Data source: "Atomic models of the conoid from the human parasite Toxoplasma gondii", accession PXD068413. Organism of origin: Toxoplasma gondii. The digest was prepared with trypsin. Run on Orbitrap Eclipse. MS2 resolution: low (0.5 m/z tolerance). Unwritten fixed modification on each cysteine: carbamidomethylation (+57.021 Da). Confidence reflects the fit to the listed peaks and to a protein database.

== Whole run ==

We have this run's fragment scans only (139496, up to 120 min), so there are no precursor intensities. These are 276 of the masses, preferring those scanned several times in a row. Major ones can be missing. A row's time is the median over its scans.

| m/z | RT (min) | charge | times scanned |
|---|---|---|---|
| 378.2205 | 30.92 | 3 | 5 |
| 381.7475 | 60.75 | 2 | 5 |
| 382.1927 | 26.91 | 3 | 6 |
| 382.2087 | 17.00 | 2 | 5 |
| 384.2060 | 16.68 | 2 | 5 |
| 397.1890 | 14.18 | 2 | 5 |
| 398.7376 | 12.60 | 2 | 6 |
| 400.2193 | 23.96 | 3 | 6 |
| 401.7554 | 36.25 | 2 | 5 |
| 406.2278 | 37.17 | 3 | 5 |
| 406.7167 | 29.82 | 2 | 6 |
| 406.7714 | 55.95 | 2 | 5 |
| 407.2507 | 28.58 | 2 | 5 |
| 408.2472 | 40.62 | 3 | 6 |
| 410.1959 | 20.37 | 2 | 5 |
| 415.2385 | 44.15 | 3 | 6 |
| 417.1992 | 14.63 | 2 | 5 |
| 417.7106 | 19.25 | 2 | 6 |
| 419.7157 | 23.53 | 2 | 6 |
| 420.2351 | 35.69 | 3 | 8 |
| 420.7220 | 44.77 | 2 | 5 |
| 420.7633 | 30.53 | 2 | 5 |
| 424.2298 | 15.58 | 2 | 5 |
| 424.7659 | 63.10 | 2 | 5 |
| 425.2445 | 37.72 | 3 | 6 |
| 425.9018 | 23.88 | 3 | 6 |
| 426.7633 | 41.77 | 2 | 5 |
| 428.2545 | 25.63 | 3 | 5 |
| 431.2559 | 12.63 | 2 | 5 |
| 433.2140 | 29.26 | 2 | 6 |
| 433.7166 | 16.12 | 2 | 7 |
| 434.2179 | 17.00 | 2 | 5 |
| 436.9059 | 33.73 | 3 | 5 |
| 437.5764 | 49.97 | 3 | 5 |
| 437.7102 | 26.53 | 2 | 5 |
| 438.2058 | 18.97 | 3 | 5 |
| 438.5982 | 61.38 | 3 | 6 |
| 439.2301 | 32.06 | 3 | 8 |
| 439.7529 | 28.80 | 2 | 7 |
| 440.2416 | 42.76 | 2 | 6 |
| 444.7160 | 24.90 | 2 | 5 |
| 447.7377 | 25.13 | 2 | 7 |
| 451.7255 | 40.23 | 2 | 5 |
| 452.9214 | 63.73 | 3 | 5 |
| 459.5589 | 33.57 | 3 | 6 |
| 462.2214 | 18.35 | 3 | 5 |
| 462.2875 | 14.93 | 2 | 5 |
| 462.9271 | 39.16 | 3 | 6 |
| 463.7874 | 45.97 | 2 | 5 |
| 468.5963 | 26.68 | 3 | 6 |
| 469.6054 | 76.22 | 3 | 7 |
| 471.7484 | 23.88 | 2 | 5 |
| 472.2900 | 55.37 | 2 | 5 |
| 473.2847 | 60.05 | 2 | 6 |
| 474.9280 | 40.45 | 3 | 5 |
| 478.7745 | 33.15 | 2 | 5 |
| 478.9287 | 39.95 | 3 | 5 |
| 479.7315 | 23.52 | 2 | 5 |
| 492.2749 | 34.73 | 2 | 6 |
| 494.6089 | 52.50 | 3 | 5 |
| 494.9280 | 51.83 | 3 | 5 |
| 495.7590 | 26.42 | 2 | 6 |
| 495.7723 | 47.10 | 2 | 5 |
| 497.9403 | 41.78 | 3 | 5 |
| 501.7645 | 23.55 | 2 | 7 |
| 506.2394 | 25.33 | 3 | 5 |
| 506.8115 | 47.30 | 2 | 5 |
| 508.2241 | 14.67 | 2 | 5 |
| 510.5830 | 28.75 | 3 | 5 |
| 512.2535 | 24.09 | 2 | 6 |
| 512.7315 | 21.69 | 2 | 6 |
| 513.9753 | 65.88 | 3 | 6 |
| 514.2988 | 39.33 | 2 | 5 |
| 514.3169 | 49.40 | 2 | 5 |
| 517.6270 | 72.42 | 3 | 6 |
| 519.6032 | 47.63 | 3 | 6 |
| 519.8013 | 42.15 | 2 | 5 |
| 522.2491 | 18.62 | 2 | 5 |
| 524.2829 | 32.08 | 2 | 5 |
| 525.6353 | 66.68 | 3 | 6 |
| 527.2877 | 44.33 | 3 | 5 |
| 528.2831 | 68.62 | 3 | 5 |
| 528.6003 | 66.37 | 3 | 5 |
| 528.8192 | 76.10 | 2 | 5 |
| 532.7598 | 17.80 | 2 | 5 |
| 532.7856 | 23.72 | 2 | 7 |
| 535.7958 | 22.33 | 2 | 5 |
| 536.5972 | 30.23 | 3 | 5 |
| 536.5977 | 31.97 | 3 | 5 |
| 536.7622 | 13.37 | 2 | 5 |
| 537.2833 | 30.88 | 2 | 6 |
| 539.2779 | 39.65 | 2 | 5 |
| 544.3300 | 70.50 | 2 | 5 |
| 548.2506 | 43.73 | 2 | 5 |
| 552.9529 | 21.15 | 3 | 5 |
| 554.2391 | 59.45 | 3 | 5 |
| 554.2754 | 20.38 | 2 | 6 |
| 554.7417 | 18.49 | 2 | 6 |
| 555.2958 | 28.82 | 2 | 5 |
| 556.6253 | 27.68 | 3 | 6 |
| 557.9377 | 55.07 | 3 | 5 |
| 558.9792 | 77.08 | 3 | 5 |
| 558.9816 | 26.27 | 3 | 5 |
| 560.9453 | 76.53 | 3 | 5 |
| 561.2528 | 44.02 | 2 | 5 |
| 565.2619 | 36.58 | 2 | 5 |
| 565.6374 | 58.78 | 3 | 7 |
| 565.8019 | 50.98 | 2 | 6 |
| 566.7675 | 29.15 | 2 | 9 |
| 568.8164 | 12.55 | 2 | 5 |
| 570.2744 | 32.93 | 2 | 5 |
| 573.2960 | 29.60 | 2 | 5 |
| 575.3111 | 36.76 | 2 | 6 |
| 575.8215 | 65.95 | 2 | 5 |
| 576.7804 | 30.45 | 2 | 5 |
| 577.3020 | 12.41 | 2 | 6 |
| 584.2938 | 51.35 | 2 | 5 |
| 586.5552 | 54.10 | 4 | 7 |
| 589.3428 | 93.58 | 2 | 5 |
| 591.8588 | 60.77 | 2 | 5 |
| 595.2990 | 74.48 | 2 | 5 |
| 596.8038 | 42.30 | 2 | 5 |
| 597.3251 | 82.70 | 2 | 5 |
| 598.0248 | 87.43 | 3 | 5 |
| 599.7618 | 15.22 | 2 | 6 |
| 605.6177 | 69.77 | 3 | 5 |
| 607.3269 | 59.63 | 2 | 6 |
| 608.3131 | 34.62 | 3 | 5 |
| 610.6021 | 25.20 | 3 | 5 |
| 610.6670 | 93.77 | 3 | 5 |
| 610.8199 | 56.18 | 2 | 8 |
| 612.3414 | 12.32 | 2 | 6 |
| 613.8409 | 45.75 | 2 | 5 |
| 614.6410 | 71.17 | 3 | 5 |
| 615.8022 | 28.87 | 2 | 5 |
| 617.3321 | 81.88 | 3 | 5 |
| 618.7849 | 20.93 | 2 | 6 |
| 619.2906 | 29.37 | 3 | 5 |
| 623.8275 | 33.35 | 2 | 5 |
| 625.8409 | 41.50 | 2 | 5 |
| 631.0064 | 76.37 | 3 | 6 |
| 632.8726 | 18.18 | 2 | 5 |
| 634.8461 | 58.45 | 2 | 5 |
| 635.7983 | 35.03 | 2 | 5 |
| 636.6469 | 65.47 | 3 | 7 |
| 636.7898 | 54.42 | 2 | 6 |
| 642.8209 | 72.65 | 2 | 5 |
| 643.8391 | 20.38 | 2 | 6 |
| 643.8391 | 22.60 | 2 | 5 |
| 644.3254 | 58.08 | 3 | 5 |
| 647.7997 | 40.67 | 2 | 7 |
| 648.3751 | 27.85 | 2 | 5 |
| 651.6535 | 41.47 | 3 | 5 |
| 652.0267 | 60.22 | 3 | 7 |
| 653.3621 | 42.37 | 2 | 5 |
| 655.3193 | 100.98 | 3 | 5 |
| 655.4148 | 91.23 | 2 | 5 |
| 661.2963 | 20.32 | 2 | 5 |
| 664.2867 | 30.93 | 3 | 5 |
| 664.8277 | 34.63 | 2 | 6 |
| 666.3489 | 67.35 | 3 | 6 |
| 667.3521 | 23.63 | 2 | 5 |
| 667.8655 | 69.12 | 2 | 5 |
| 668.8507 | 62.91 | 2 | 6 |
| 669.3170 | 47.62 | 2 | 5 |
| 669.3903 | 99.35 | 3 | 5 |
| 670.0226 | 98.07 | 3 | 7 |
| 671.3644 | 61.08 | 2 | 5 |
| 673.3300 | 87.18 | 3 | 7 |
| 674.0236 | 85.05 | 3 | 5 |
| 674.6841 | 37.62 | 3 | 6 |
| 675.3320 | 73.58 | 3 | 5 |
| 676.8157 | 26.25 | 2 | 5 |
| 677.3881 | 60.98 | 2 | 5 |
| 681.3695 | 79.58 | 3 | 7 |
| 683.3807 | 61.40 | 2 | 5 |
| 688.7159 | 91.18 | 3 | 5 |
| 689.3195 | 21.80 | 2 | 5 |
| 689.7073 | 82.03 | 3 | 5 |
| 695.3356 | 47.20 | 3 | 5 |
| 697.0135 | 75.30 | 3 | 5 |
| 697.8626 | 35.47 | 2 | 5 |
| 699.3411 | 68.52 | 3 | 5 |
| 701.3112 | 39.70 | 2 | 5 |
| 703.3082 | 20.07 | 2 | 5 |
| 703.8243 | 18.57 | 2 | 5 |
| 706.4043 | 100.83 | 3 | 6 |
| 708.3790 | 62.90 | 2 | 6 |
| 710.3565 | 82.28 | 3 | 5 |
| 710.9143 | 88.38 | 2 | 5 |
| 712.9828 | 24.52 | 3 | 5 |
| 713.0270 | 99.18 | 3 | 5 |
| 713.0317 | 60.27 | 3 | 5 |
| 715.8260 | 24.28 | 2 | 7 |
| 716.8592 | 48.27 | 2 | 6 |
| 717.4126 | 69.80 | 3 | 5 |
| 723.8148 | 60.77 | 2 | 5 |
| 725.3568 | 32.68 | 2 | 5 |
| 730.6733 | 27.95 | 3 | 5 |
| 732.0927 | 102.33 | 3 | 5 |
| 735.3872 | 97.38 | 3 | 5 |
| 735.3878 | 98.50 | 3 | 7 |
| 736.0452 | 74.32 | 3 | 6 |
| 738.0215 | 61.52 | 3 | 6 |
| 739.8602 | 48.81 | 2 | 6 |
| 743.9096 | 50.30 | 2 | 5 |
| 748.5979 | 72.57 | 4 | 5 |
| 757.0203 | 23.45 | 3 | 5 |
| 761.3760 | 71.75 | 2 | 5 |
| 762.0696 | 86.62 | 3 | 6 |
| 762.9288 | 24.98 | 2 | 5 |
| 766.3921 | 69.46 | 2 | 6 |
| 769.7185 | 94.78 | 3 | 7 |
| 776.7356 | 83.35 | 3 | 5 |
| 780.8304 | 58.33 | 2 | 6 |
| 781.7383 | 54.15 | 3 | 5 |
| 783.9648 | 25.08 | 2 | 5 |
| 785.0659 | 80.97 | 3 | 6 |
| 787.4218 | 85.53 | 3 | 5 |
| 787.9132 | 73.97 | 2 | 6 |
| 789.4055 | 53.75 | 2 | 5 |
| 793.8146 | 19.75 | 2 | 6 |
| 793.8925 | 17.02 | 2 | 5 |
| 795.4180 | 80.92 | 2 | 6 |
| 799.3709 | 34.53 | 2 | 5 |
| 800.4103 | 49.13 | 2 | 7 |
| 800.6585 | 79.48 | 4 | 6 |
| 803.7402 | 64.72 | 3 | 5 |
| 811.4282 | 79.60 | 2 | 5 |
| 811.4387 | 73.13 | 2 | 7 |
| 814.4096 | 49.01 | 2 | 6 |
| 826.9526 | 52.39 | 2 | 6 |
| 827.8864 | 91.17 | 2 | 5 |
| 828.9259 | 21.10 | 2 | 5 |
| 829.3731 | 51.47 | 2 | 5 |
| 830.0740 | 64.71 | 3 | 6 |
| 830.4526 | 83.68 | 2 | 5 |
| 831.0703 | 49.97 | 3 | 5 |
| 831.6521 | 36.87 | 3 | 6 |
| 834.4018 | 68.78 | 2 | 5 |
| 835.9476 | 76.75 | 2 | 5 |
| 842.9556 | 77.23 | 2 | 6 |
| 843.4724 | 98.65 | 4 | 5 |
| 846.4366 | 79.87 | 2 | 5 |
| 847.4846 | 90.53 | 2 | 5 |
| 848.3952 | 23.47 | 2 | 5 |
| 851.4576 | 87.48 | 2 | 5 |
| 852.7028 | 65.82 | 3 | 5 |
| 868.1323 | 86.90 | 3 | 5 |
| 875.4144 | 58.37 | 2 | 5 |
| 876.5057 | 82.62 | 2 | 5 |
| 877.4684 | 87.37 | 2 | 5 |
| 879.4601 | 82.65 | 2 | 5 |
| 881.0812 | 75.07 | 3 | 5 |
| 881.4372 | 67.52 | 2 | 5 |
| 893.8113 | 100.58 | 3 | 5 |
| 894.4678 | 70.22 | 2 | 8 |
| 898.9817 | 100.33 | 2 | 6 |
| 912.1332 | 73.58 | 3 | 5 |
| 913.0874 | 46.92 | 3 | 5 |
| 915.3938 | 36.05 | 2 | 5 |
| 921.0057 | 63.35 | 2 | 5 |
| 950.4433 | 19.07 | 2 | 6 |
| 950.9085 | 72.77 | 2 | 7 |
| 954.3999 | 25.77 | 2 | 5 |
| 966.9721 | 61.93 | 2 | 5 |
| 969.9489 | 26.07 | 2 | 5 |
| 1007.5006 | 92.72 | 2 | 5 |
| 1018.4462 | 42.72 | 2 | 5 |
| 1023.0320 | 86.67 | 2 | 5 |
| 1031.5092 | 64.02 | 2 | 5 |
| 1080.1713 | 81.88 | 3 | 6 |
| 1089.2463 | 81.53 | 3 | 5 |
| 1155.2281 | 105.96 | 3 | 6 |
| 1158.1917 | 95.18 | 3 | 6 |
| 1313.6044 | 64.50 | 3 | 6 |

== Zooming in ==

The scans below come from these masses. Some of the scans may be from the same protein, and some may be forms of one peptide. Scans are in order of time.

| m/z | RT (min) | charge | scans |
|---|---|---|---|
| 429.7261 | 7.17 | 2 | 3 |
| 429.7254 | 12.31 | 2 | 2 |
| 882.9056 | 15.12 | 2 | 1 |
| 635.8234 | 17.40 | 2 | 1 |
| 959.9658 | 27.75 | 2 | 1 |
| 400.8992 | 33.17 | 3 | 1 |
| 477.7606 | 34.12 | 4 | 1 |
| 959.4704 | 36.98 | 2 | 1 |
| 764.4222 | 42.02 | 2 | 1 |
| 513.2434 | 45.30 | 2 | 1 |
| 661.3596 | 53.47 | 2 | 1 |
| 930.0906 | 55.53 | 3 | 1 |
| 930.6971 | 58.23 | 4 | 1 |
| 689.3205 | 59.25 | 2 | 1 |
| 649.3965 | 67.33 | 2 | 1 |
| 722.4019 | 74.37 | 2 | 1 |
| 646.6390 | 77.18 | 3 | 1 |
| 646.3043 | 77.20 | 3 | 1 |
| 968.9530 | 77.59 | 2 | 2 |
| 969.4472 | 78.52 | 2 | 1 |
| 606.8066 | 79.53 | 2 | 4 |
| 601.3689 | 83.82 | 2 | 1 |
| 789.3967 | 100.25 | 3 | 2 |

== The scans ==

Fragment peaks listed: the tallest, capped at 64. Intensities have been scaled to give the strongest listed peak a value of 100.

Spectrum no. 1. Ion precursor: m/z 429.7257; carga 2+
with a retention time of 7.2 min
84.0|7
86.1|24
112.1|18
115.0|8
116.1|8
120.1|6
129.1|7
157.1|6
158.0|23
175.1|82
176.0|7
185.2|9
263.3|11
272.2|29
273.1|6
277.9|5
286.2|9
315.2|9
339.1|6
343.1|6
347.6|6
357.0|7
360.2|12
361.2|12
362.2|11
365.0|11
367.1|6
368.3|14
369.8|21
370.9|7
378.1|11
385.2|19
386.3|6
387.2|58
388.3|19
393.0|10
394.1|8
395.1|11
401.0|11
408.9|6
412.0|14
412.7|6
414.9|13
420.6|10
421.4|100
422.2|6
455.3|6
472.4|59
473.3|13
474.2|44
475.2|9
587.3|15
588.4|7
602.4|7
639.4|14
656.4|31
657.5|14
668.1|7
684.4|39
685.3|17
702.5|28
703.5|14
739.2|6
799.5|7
Peptide call: RDDSPLR (confidence 0.99)
Ions assigned: 86.1 is Imm-L/I; 129.1 is a1; 157.1 is y1-18; 175.1 is y1; 272.2 is b2; 368.3 is y3-17; 385.2 is y3; 386.3 is y3 isotope; 387.2 is b3; 388.3 is b3 isotope; 455.3 is y4-17; 472.4 is y4; 473.3 is y4 isotope; 474.2 is b4; 475.2 is b4 isotope; 587.3 is y5; 588.4 is y5 isotope; 684.4 is b6; 702.5 is y6; 703.5 is y6 isotope

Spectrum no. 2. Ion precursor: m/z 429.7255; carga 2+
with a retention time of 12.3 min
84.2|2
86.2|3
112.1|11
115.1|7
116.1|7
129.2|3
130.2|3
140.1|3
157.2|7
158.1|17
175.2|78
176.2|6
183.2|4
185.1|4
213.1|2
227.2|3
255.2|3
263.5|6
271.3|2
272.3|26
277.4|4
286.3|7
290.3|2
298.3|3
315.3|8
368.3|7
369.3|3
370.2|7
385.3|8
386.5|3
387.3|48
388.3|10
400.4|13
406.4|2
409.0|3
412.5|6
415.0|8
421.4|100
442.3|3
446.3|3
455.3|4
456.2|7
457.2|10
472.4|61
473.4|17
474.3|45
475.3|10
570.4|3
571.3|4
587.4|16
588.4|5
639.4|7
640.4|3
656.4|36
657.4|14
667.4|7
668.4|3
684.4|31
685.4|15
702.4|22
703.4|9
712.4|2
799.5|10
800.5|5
Same precursor as scan 1, but 5 min later. The peaks in common include that scan's b3, b4, b6, y1, y3, y4, y5 and y6.
Peptide call: RDDSPLR (confidence 0.99)
Ions assigned: 86.2 is Imm-L/I; 129.2 is a1; 157.2 is y1-18; 158.1 is y1-17; 175.2 is y1; 255.2 is b2-17; 271.3 is y2-17; 272.3 is b2; 368.3 is y3-17; 370.2 is b3-17; 385.3 is y3; 387.3 is b3; 388.3 is b3 isotope; 446.3 is a4; 455.3 is y4-17; 456.2 is b4-18; 457.2 is b4-17; 472.4 is y4; 473.4 is y4 isotope; 474.3 is b4; 475.3 is b4 isotope; 570.4 is y5-17; 571.3 is b5; 587.4 is y5; 588.4 is y5 isotope; 667.4 is b6-17; 668.4 is b6-17 isotope; 684.4 is b6; 702.4 is y6; 703.4 is y6 isotope

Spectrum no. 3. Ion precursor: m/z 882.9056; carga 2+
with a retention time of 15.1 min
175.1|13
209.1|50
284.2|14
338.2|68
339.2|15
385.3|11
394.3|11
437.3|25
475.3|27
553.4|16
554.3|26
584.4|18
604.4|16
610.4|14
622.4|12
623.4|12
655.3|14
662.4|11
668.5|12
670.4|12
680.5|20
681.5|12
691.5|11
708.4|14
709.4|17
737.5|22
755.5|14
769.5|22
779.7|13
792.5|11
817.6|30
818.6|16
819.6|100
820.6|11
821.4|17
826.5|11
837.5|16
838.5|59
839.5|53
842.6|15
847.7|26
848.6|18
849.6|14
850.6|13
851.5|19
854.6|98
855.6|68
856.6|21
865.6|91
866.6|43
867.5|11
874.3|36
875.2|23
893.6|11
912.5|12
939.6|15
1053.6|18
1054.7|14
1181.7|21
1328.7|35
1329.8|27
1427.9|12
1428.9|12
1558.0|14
Peptide call: AHEVFQNTPHEGGEGR (confidence 0.99)
Ions assigned: 175.1 is y1; 209.1 is b2; 338.2 is b3; 437.3 is b4; 475.3 is y5; 584.4 is b5; 604.4 is y6; 821.4 is y8-17; 826.5 is b7; 838.5 is y8; 847.7 is y15(2+); 874.3 is p-18(2+); 939.6 is y9; 1053.6 is y10; 1054.7 is y10 isotope; 1181.7 is y11; 1328.7 is y12; 1329.8 is y12 isotope; 1427.9 is y13; 1428.9 is y13 isotope

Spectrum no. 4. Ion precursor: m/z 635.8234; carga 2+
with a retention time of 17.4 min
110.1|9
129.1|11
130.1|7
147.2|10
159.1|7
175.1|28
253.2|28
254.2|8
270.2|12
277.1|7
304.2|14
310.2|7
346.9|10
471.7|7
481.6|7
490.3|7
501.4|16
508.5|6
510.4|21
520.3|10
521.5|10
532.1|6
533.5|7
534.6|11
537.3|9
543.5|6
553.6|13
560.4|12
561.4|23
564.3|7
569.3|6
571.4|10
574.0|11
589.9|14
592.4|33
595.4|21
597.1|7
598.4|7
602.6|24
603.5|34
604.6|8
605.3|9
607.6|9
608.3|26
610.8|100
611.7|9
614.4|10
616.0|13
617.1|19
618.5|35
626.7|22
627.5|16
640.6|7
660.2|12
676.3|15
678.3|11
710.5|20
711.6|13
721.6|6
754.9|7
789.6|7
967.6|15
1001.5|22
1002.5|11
Peptide call: LRPLDDQEER (confidence 0.70); else none of these (confidence 0.30)
Ions assigned: 175.1 is y1; 253.2 is b2-17; 270.2 is b2; 304.2 is y2; 501.4 is y8(2+); 561.4 is y4; 595.4 is b5; 676.3 is y5; 710.5 is b6; 967.6 is b8; 1001.5 is y8; 1002.5 is y8 isotope

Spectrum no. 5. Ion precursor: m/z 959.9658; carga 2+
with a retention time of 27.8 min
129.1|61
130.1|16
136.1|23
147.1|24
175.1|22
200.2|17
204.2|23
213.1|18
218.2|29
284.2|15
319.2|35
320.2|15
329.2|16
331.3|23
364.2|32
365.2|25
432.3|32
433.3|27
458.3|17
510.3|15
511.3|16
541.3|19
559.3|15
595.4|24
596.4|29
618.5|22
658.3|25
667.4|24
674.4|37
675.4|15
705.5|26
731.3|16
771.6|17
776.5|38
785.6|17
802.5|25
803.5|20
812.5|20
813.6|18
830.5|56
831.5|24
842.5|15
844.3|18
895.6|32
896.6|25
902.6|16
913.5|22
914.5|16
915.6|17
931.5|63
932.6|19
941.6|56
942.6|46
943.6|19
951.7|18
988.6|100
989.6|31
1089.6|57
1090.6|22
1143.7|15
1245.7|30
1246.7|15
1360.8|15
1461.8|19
Peptide call: KAEETDGVTPDASGTELAK (confidence 0.99)
Ions assigned: 129.1 is y1-18; 147.1 is y1; 200.2 is b2; 218.2 is y2; 329.2 is b3; 331.3 is y3; 458.3 is b4; 541.3 is b5-18; 559.3 is b5; 618.5 is y6; 674.4 is b6; 675.4 is b6 isotope; 705.5 is y7; 731.3 is b7; 776.5 is y8; 802.5 is a8; 812.5 is b8-18; 830.5 is b8; 831.5 is b8 isotope; 913.5 is b9-18; 931.5 is b9; 932.6 is b9 isotope; 988.6 is y10; 989.6 is y10 isotope; 1089.6 is y11; 1090.6 is y11 isotope; 1143.7 is b11; 1245.7 is y13; 1246.7 is y13 isotope; 1360.8 is y14; 1461.8 is y15

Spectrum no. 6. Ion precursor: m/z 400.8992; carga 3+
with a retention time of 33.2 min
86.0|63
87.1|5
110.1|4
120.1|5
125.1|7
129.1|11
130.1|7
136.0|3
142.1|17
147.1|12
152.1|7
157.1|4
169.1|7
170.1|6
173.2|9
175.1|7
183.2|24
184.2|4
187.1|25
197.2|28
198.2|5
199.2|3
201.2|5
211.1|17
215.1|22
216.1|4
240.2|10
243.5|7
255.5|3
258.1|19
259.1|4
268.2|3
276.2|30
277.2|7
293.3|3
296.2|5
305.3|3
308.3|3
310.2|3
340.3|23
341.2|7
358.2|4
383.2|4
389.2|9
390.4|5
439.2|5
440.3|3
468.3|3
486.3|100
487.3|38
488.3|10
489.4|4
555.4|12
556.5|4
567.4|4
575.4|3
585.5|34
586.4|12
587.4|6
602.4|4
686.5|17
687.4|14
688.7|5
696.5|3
Peptide call: TLVDGLVNIEK (confidence 0.90)
Ions assigned: 86.0 is Imm-L/I; 129.1 is y1-18; 147.1 is y1; 187.1 is a2; 197.2 is b2-18; 215.1 is b2; 258.1 is y2-18; 276.2 is y2; 296.2 is b3-18; 358.2 is y6(2+); 389.2 is y3; 486.3 is b5; 487.3 is b5 isotope; 602.4 is y5

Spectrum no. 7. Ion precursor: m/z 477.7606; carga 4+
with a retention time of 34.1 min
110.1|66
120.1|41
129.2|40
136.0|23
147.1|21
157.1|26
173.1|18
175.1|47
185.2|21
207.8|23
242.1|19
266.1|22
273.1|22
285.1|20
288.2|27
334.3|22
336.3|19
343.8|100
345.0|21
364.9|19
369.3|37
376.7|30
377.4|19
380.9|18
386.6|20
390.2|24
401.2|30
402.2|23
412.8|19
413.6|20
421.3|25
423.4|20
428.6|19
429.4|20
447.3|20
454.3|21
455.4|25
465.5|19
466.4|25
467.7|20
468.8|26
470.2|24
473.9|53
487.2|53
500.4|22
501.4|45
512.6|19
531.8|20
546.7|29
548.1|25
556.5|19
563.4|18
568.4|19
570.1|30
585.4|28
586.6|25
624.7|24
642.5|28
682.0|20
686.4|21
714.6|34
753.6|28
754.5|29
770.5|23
Peptide call: RREEDPAFHQQLLLR (confidence 0.99)
Ions assigned: 110.1 is Imm-H; 120.1 is Imm-F; 129.2 is a1; 157.1 is y1-18 or b2(2+); 175.1 is y1; 288.2 is y2; 343.8 is b5(2+); 401.2 is y3; 454.3 is y7(2+); 501.4 is b8(2+); 563.4 is y9(2+); 570.1 is b9(2+); 642.5 is y5; 686.4 is b5; 754.5 is b12(2+); 770.5 is y6

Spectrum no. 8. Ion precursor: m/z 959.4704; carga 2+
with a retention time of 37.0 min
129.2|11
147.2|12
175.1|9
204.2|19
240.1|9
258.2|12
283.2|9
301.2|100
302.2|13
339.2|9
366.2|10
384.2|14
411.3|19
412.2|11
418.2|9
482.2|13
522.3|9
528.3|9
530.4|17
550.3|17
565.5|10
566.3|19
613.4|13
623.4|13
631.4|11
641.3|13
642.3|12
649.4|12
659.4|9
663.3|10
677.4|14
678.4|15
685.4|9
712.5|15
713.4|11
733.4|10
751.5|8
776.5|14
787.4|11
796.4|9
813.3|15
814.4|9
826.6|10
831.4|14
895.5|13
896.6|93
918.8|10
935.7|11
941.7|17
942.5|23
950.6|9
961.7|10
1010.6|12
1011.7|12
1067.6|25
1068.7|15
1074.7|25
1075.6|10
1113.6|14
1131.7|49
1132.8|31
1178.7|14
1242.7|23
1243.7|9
Peptide call: GSLGSSGLQGPSNVM[+15.9949]TQPGK (confidence 0.99)
Ions assigned: 129.2 is y1-18; 147.2 is y1; 204.2 is y2; 240.1 is b3-18; 258.2 is b3; 301.2 is y3; 384.2 is b5-18; 411.3 is y4-18; 528.3 is b7-18; 530.4 is y5; 631.4 is a8; 641.3 is b8-18; 659.4 is b8; 677.4 is y6; 776.5 is y7; 787.4 is b9; 826.6 is b10-18; 941.7 is b11; 950.6 is p-18(2+); 1010.6 is b12-18; 1074.7 is y10; 1075.6 is y10 isotope; 1113.6 is y11-18; 1131.7 is y11; 1132.8 is y11 isotope

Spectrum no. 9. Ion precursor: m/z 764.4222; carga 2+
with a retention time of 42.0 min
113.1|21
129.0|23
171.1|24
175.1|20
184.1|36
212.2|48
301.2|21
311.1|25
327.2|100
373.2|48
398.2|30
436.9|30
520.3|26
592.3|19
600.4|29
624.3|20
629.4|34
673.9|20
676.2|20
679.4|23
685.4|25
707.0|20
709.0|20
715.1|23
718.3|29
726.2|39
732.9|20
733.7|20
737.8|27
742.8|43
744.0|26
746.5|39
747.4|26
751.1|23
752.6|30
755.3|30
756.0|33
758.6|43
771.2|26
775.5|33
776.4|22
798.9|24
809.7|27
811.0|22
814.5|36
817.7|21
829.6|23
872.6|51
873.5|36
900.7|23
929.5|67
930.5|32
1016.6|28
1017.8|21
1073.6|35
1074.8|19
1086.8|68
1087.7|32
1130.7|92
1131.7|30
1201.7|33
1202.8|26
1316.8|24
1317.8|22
Peptide call: VAASLGEAAESLKGPK (confidence 0.99)
Ions assigned: 171.1 is b2; 301.2 is y3; 311.1 is b4-18; 600.4 is a7 or y12(2+); 629.4 is y6; 679.4 is y14(2+); 715.1 is y15(2+); 755.3 is p-18(2+); 758.6 is y7; 829.6 is y8; 900.7 is y9; 1086.8 is y11; 1087.7 is y11 isotope

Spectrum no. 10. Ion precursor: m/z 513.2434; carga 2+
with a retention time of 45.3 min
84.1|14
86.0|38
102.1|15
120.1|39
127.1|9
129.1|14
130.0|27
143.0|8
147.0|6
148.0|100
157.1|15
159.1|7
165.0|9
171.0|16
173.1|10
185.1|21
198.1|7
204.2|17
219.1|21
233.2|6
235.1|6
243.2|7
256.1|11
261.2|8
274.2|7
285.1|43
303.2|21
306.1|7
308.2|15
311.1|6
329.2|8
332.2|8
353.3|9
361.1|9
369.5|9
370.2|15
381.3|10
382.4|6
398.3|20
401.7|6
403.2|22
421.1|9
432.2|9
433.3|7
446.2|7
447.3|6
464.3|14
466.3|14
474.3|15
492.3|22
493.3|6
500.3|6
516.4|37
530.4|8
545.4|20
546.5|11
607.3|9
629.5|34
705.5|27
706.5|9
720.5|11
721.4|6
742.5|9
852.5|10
Peptide call: IAGSYLDSAE (confidence 0.99)
Ions assigned: 130.0 is y1-18; 148.0 is y1; 157.1 is a2; 185.1 is b2; 219.1 is y2; 306.1 is y3; 311.1 is b4-18; 329.2 is b4; 403.2 is y4-18; 421.1 is y4; 474.3 is b5-18; 492.3 is b5; 493.3 is b5 isotope; 720.5 is b7; 721.4 is b7 isotope

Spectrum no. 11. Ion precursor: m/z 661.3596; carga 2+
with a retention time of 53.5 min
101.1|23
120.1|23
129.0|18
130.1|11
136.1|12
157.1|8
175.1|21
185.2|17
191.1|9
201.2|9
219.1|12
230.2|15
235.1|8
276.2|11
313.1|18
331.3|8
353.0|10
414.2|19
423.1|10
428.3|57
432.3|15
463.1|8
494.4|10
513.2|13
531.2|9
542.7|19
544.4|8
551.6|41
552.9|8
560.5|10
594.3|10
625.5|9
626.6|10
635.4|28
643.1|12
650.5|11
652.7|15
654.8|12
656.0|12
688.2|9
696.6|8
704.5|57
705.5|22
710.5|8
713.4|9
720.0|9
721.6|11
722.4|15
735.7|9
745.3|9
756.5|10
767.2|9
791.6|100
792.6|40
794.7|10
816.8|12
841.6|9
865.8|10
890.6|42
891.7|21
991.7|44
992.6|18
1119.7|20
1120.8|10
Peptide call: TTQTVSPLAFTR (confidence 0.99)
Ions assigned: 120.1 is Imm-F; 175.1 is a2 or y1; 185.2 is b2-18; 276.2 is y2; 313.1 is b3-18; 331.3 is b3; 353.0 is y6(2+); 414.2 is b4-18; 432.3 is b4; 494.4 is y4; 531.2 is b5; 551.6 is y10-18(2+); 560.5 is y10(2+); 704.5 is y6; 705.5 is y6 isotope; 791.6 is y7; 792.6 is y7 isotope; 890.6 is y8; 891.7 is y8 isotope; 991.7 is y9; 992.6 is y9 isotope; 1119.7 is y10; 1120.8 is y10 isotope

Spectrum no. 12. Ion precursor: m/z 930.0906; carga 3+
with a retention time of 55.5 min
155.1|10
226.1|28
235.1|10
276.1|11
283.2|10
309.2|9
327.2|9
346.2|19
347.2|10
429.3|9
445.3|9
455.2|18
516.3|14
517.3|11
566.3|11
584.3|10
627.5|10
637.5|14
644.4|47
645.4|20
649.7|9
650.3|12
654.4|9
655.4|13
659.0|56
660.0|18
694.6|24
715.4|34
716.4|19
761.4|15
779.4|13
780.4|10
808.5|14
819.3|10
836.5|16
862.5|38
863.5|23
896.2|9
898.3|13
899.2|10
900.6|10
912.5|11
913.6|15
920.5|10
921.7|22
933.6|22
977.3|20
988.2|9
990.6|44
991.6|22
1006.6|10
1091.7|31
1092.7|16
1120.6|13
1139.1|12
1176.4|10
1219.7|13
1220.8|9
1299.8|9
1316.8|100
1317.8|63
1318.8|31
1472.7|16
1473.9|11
Peptide call: M[+15.9949]SEETGGAGPGEGPQAPGATGAFAGAAVGGGR (confidence 0.99)
Ions assigned: 235.1 is b2; 346.2 is y4 or b3-18; 445.3 is y5; 516.3 is y6; 566.3 is a5; 644.4 is y8; 645.4 is y8 isotope; 659.0 is y16(2+); 694.6 is y17(2+); 715.4 is y9; 716.4 is y9 isotope; 761.4 is b8-18; 779.4 is b8; 836.5 is b9; 862.5 is y10; 863.5 is y10 isotope; 933.6 is y11; 977.3 is y23(2+); 990.6 is y12; 991.6 is y12 isotope; 1091.7 is y13; 1092.7 is y13 isotope; 1176.4 is b13; 1219.7 is y15; 1220.8 is y15 isotope; 1299.8 is y16-17; 1316.8 is y16; 1317.8 is y16 isotope; 1472.7 is b16

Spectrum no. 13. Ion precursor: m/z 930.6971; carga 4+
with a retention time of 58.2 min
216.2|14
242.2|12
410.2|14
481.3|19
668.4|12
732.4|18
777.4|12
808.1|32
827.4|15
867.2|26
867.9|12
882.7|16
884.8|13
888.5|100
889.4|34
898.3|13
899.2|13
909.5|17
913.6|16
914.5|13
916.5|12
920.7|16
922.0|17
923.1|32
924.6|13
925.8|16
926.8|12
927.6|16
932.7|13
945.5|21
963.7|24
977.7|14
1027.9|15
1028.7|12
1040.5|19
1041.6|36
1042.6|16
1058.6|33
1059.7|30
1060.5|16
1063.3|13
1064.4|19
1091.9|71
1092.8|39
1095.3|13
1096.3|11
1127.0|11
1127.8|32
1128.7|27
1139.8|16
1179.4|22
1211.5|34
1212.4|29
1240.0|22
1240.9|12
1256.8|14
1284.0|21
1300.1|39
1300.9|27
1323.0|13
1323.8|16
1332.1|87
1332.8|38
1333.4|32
Peptide call: SQDGSASSGPALPSGPAAGAQSASLSSHQSPLVGQQPM[+15.9949]R (confidence 0.90)
Ions assigned: 216.2 is b2; 732.4 is y6; 777.4 is b9; 808.1 is y24(3+); 884.8 is y16(2+); 888.5 is y27(3+); 898.3 is b21(2+); 927.6 is y8-17 or b11-18; 932.7 is b22-18(2+); 945.5 is b11; 963.7 is y18(2+); 1027.9 is y19(2+); 1040.5 is b12-18; 1041.6 is y9; 1042.6 is y9 isotope; 1058.6 is b12; 1063.3 is y20(2+); 1091.9 is y21(2+); 1128.7 is y10; 1211.5 is y24(2+); 1240.0 is y25(2+); 1256.8 is y11; 1332.1 is y27(2+)

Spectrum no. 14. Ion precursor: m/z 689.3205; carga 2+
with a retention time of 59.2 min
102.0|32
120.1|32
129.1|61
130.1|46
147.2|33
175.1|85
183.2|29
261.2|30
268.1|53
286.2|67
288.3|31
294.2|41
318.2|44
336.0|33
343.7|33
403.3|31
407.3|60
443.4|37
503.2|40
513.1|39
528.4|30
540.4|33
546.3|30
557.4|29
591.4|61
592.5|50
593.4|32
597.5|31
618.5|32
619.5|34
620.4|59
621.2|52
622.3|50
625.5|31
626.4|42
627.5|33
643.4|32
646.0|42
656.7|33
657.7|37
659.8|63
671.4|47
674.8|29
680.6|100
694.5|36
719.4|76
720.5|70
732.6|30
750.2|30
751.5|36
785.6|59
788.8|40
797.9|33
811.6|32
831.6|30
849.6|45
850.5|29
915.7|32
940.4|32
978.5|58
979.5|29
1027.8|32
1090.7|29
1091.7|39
Peptide call: unassigned

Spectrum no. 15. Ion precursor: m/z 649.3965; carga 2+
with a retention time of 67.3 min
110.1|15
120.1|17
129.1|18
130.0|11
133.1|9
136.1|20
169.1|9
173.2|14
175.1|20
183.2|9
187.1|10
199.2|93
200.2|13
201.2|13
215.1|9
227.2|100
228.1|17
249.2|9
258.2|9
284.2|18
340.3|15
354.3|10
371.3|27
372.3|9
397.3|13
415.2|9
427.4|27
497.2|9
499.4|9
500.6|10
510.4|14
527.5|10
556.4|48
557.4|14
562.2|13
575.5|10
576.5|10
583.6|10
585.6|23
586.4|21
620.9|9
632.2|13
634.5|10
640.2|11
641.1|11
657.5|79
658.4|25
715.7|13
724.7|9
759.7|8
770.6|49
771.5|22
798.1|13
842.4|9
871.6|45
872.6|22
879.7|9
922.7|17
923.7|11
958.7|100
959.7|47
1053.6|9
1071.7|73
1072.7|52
Peptide call: LLLSTLTGQPVR (confidence 0.99)
Ions assigned: 175.1 is y1; 199.2 is a2; 227.2 is b2; 340.3 is b3; 354.3 is y3-17; 371.3 is y3; 372.3 is y3 isotope; 427.4 is b4; 499.4 is y4; 510.4 is b5-18; 556.4 is y5; 557.4 is y5 isotope; 657.5 is y6; 658.4 is y6 isotope; 770.6 is y7; 771.5 is y7 isotope; 871.6 is y8; 872.6 is y8 isotope; 958.7 is y9; 959.7 is y9 isotope; 1071.7 is y10; 1072.7 is y10 isotope

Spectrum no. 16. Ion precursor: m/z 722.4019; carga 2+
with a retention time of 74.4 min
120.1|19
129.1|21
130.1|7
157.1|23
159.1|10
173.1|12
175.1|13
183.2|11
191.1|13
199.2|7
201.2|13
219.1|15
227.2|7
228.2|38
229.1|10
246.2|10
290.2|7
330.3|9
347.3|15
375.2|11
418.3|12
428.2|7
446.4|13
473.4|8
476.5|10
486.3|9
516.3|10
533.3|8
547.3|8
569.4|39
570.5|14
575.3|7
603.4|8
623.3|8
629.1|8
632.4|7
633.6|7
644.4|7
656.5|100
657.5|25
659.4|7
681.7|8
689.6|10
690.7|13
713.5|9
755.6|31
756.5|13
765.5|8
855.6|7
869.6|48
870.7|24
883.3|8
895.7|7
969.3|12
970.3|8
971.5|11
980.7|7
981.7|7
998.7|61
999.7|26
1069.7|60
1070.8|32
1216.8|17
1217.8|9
Peptide call: GVAFAENVSPLLAR (confidence 0.99)
Ions assigned: 120.1 is Imm-F; 129.1 is a2; 157.1 is b2; 175.1 is y1; 228.2 is b3; 246.2 is y2; 347.3 is a4; 375.2 is b4; 418.3 is a5; 428.2 is b5-18; 446.4 is b5; 547.3 is a6; 569.4 is y5; 570.5 is y5 isotope; 575.3 is b6; 644.4 is y12(2+); 656.5 is y6; 657.5 is y6 isotope; 713.5 is p-18(2+); 755.6 is y7; 756.5 is y7 isotope; 869.6 is y8; 870.7 is y8 isotope; 980.7 is y9-18; 998.7 is y9; 999.7 is y9 isotope; 1069.7 is y10; 1070.8 is y10 isotope; 1216.8 is y11; 1217.8 is y11 isotope

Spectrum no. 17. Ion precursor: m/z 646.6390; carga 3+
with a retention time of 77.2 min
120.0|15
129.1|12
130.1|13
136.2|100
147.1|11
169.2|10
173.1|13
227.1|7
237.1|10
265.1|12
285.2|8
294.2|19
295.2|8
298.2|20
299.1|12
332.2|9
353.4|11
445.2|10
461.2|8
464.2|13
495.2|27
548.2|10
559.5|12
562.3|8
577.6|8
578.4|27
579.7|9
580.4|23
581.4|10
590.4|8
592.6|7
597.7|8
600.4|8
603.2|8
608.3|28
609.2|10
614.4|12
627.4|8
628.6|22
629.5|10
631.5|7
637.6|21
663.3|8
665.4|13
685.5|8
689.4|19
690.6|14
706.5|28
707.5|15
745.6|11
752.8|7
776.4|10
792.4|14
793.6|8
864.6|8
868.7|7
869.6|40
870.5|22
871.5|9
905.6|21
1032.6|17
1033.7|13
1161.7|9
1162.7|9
Peptide call: YTDDIPAEYYQNGIFK with an M+1 precursor (confidence 0.99)
Ions assigned: 120.0 is Imm-F; 136.2 is Imm-Y; 147.1 is y1; 237.1 is a2; 265.1 is b2; 294.2 is y2; 464.2 is y4; 495.2 is b4; 578.4 is y5; 580.4 is a5; 590.4 is b5-18; 608.3 is b5; 609.2 is b5 isotope; 665.4 is y11(2+); 689.4 is y6-17; 706.5 is y6; 707.5 is y6 isotope; 776.4 is b7; 869.6 is y7; 870.5 is y7 isotope; 905.6 is b8; 1032.6 is y8; 1033.7 is y8 isotope; 1161.7 is y9

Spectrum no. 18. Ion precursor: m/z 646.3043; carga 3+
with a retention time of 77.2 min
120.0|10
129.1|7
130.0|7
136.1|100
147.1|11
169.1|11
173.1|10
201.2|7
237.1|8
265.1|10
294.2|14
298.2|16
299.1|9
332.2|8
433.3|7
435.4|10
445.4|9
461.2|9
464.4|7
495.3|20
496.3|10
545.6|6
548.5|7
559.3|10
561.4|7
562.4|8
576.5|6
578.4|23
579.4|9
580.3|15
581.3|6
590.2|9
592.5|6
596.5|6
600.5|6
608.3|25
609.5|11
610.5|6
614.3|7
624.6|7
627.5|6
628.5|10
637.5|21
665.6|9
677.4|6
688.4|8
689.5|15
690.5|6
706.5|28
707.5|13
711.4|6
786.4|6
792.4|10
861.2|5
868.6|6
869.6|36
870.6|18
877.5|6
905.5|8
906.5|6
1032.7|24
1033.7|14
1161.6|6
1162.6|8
Peptide call: YTDDIPAEYYQNGIFK (confidence 0.99)
Ions assigned: 120.0 is Imm-F; 129.1 is y1-18; 136.1 is Imm-Y; 147.1 is y1; 237.1 is a2; 265.1 is b2; 294.2 is y2; 435.4 is y7(2+); 464.4 is y4; 495.3 is b4; 561.4 is y5-17; 578.4 is y5; 579.4 is y5 isotope; 580.3 is a5; 608.3 is b5; 609.5 is b5 isotope; 665.6 is y11(2+); 677.4 is a6; 688.4 is y6-18; 689.5 is y6-17; 690.5 is y6-17 isotope; 706.5 is y6; 707.5 is y6 isotope; 869.6 is y7; 870.6 is y7 isotope; 905.5 is b8; 906.5 is b8 isotope; 1032.7 is y8; 1033.7 is y8 isotope; 1161.6 is y9

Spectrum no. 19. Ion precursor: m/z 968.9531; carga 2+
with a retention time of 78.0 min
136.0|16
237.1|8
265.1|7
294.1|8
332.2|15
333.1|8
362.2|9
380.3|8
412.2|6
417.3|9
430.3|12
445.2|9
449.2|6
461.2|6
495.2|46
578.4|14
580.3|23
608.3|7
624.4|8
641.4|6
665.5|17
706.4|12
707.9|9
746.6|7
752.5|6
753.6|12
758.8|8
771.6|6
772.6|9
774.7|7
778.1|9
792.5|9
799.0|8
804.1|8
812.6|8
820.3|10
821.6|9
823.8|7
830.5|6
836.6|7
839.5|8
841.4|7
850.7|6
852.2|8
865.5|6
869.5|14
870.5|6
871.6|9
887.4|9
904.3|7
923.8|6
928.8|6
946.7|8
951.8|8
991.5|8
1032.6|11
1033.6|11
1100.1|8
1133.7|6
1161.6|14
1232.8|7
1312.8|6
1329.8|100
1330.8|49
Same neutral mass as scan 18, at another charge. The peaks in common include scan 18's b5, y2, y5, y6, y7, y8, y9 and y11(2+).
Peptide call: YTDDIPAEYYQNGIFK (confidence 0.99)
Ions assigned: 237.1 is a2; 265.1 is b2; 294.1 is y2; 362.2 is b3-18; 380.3 is b3; 495.2 is b4; 578.4 is y5; 580.3 is a5; 608.3 is b5; 665.5 is y11(2+); 706.4 is y6; 869.5 is y7; 870.5 is y7 isotope; 887.4 is b8-18; 1032.6 is y8; 1161.6 is y9; 1232.8 is y10; 1312.8 is y11-17; 1329.8 is y11; 1330.8 is y11 isotope

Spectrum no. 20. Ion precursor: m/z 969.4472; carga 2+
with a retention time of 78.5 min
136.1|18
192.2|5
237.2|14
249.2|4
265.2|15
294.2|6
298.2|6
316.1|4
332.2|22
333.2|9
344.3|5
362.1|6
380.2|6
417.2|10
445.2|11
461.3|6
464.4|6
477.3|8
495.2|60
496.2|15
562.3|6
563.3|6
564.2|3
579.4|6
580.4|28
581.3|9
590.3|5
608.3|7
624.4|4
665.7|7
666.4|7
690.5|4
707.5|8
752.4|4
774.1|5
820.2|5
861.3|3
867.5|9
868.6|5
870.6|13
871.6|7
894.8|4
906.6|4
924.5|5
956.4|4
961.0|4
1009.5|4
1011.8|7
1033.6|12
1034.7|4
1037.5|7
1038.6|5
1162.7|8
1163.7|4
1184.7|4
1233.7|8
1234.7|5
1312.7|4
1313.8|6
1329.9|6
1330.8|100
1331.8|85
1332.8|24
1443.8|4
Relative to scan 19, this peptide measures about 0.99 Da heavier. Recurring here: that scan's b2, b3, b4, b5 and y2.
Peptide call: YTDDIPAEYYQN[+0.9840]GIFK (confidence 0.98)
Ions assigned: 237.2 is a2; 265.2 is b2; 294.2 is y2; 380.2 is b3; 464.4 is y4; 477.3 is b4-18; 495.2 is b4; 496.2 is b4 isotope; 562.3 is y5-17; 579.4 is y5; 580.4 is a5; 590.3 is b5-18; 608.3 is b5; 690.5 is y6-17; 707.5 is y6; 870.6 is y7; 871.6 is y7 isotope; 1033.6 is y8; 1034.7 is y8 isotope; 1162.7 is y9; 1163.7 is y9 isotope; 1233.7 is y10; 1234.7 is y10 isotope; 1312.7 is y11-18; 1313.8 is y11-17; 1330.8 is y11; 1331.8 is y11 isotope; 1443.8 is y12

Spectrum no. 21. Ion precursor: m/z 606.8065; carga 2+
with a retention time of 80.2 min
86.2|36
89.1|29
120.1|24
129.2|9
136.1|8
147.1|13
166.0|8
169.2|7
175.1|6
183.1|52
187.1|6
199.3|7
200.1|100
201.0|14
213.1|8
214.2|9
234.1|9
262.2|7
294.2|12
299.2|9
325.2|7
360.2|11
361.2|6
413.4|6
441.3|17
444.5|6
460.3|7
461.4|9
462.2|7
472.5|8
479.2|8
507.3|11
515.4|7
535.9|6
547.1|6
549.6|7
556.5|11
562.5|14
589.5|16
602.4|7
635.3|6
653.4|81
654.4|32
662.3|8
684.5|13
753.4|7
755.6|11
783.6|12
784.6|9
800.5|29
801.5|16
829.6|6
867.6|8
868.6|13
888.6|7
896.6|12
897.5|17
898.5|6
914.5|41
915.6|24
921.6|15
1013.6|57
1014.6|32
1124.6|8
Peptide call: AQVNFPDFFK (confidence 0.99)
Ions assigned: 120.1 is Imm-F; 129.2 is y1-18; 147.1 is y1; 183.1 is b2-17; 200.1 is b2; 294.2 is y2; 299.2 is b3; 413.4 is b4; 441.3 is y3; 507.3 is y8(2+); 556.5 is y4; 562.5 is y9-18(2+); 635.3 is y5-18; 653.4 is y5; 654.4 is y5 isotope; 800.5 is y6; 801.5 is y6 isotope; 897.5 is y7-17; 898.5 is y7-17 isotope; 914.5 is y7; 915.6 is y7 isotope; 1013.6 is y8; 1014.6 is y8 isotope; 1124.6 is y9-17

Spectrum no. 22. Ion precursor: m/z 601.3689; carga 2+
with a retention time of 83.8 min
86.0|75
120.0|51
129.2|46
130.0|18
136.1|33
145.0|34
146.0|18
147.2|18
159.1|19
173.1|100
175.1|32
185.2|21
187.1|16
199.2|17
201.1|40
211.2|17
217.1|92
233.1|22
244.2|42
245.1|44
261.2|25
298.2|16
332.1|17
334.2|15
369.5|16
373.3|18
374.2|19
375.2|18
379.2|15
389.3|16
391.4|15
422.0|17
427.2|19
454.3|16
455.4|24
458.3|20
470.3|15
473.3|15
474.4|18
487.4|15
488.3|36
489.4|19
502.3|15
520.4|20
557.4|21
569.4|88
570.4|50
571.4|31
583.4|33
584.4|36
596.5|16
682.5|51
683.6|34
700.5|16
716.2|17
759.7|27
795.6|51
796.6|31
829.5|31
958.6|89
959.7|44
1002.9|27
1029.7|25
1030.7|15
Peptide call: TAAYLIPLLAR (confidence 0.99)
Ions assigned: 86.0 is Imm-L/I; 136.1 is Imm-Y; 145.0 is a2; 173.1 is b2; 175.1 is y1; 244.2 is b3; 379.2 is a4; 389.3 is b4-18; 454.3 is y4-18; 455.4 is y4-17; 502.3 is b5-18; 520.4 is b5; 569.4 is y5; 682.5 is y6; 795.6 is y7; 796.6 is y7 isotope; 958.6 is y8; 959.7 is y8 isotope; 1029.7 is y9; 1030.7 is y9 isotope

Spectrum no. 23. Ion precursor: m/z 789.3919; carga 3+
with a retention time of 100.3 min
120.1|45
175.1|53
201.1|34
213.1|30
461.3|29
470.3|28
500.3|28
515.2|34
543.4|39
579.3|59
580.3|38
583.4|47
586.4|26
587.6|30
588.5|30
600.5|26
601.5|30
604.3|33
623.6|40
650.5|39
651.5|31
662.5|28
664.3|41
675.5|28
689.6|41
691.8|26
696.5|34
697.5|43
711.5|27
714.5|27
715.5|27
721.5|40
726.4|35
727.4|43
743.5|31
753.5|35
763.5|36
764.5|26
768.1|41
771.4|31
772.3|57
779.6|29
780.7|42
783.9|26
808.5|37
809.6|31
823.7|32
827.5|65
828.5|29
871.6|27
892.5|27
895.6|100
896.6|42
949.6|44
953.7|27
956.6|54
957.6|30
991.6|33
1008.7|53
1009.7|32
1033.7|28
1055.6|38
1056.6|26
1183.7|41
Peptide call: IDEAATILQEVQVETFGAM[+15.9949]ER (confidence 0.99)
Ions assigned: 120.1 is Imm-F; 175.1 is y1; 500.3 is b5; 579.3 is y5; 601.5 is b6; 696.5 is b7-18; 714.5 is b7; 726.4 is y6; 827.5 is y7; 828.5 is y7 isotope; 949.6 is b18-18(2+); 956.6 is y8; 957.6 is y8 isotope; 1055.6 is y9; 1056.6 is y9 isotope; 1183.7 is b11 or y10

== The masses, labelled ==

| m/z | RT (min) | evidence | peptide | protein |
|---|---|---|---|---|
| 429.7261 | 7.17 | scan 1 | RDDSPLR | Uncharacterized protein (A0A125YFT2) |
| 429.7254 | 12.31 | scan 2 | RDDSPLR | Uncharacterized protein (A0A125YFT2) |
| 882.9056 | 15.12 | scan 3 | AHEVFQNTPHEGGEGR | 26s proteasome subunit p55, putative (A0A125YZG9) |
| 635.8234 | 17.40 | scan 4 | LRPLDDQEER (uncertain) | Uncharacterized protein (A0A7J6K7W9), if the peptide is right |
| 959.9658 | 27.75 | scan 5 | KAEETDGVTPDASGTELAK | Uncharacterized protein (A0A7J6K7W9) |
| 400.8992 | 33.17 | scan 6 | TLVDGLVNIEK | - |
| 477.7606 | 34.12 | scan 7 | RREEDPAFHQQLLLR | Uncharacterized protein (A0A7J6K7W9) |
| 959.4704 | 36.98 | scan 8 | GSLGSSGLQGPSNVM[+15.9949]TQPGK | Uncharacterized protein (A0A7J6K7W9) |
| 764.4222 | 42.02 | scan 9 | VAASLGEAAESLKGPK | Uncharacterized protein (A0A7J6K7W9) |
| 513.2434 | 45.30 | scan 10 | IAGSYLDSAE | Uncharacterized protein (A0A125YFT2) |
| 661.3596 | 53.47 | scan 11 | TTQTVSPLAFTR | Transmembrane protein (A0A7J6K6P2) |
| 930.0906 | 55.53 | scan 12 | M[+15.9949]SEETGGAGPGEGPQAPGATGAFAGAAVGGGR | Uncharacterized protein (A0A7J6K7W9) |
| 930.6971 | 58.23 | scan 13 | SQDGSASSGPALPSGPAAGAQSASLSSHQSPLVGQQPM[+15.9949]R | Uncharacterized protein (A0A7J6K7W9) |
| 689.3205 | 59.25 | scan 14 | not assigned | - |
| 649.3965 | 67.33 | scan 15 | LLLSTLTGQPVR | 18S rRNA biogenesis protein RCL1 protein (A0A125YMK5) |
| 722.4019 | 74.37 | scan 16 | GVAFAENVSPLLAR | 18S rRNA biogenesis protein RCL1 protein (A0A125YMK5) |
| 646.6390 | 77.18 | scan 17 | YTDDIPAEYYQNGIFK with an M+1 precursor | Uncharacterized protein (A0A125YFT2) |
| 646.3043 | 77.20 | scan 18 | YTDDIPAEYYQNGIFK | Uncharacterized protein (A0A125YFT2) |
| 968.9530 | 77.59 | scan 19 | YTDDIPAEYYQNGIFK | Uncharacterized protein (A0A125YFT2) |
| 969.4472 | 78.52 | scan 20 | YTDDIPAEYYQN[+0.9840]GIFK | Uncharacterized protein (A0A125YFT2) |
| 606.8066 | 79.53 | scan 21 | AQVNFPDFFK | Uncharacterized protein (A0A7J6K7W9) |
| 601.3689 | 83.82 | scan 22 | TAAYLIPLLAR | DEAD/DEAH box helicase domain-containing protein (S8F605) |
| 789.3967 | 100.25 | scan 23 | IDEAATILQEVQVETFGAM[+15.9949]ER | 26s proteasome subunit p55, putative (A0A125YZG9) |

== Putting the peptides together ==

- Scans 1, 2, 10, 17, 18, 19 and 20: 3 peptides of Uncharacterized protein (TGME49_257160, A0A125YFT2). These scans cover residues 85-100, 104-110 and 143-152 of its 152 residues.
- Scans 3 and 23: 2 peptides of 26s proteasome subunit p55, putative (TGME49_261210, A0A125YZG9). These scans cover residues 181-201 and 352-367 of its 485 residues.
- Scans 5, 7, 8, 9, 12, 13 and 21: 7 peptides of Uncharacterized protein (TGRH88_035050, A0A7J6K7W9). These scans cover residues 156-187, 993-1008, 1192-1210, 1264-1302, 1364-1378, 1387-1396 and 1592-1611 of its 1730 residues. Scan 4 may belong here too.
- Scans 15 and 16: 2 peptides of 18S rRNA biogenesis protein RCL1 protein (TGME49_232390, A0A125YMK5). These scans cover residues 16-27 and 212-225 of its 442 residues.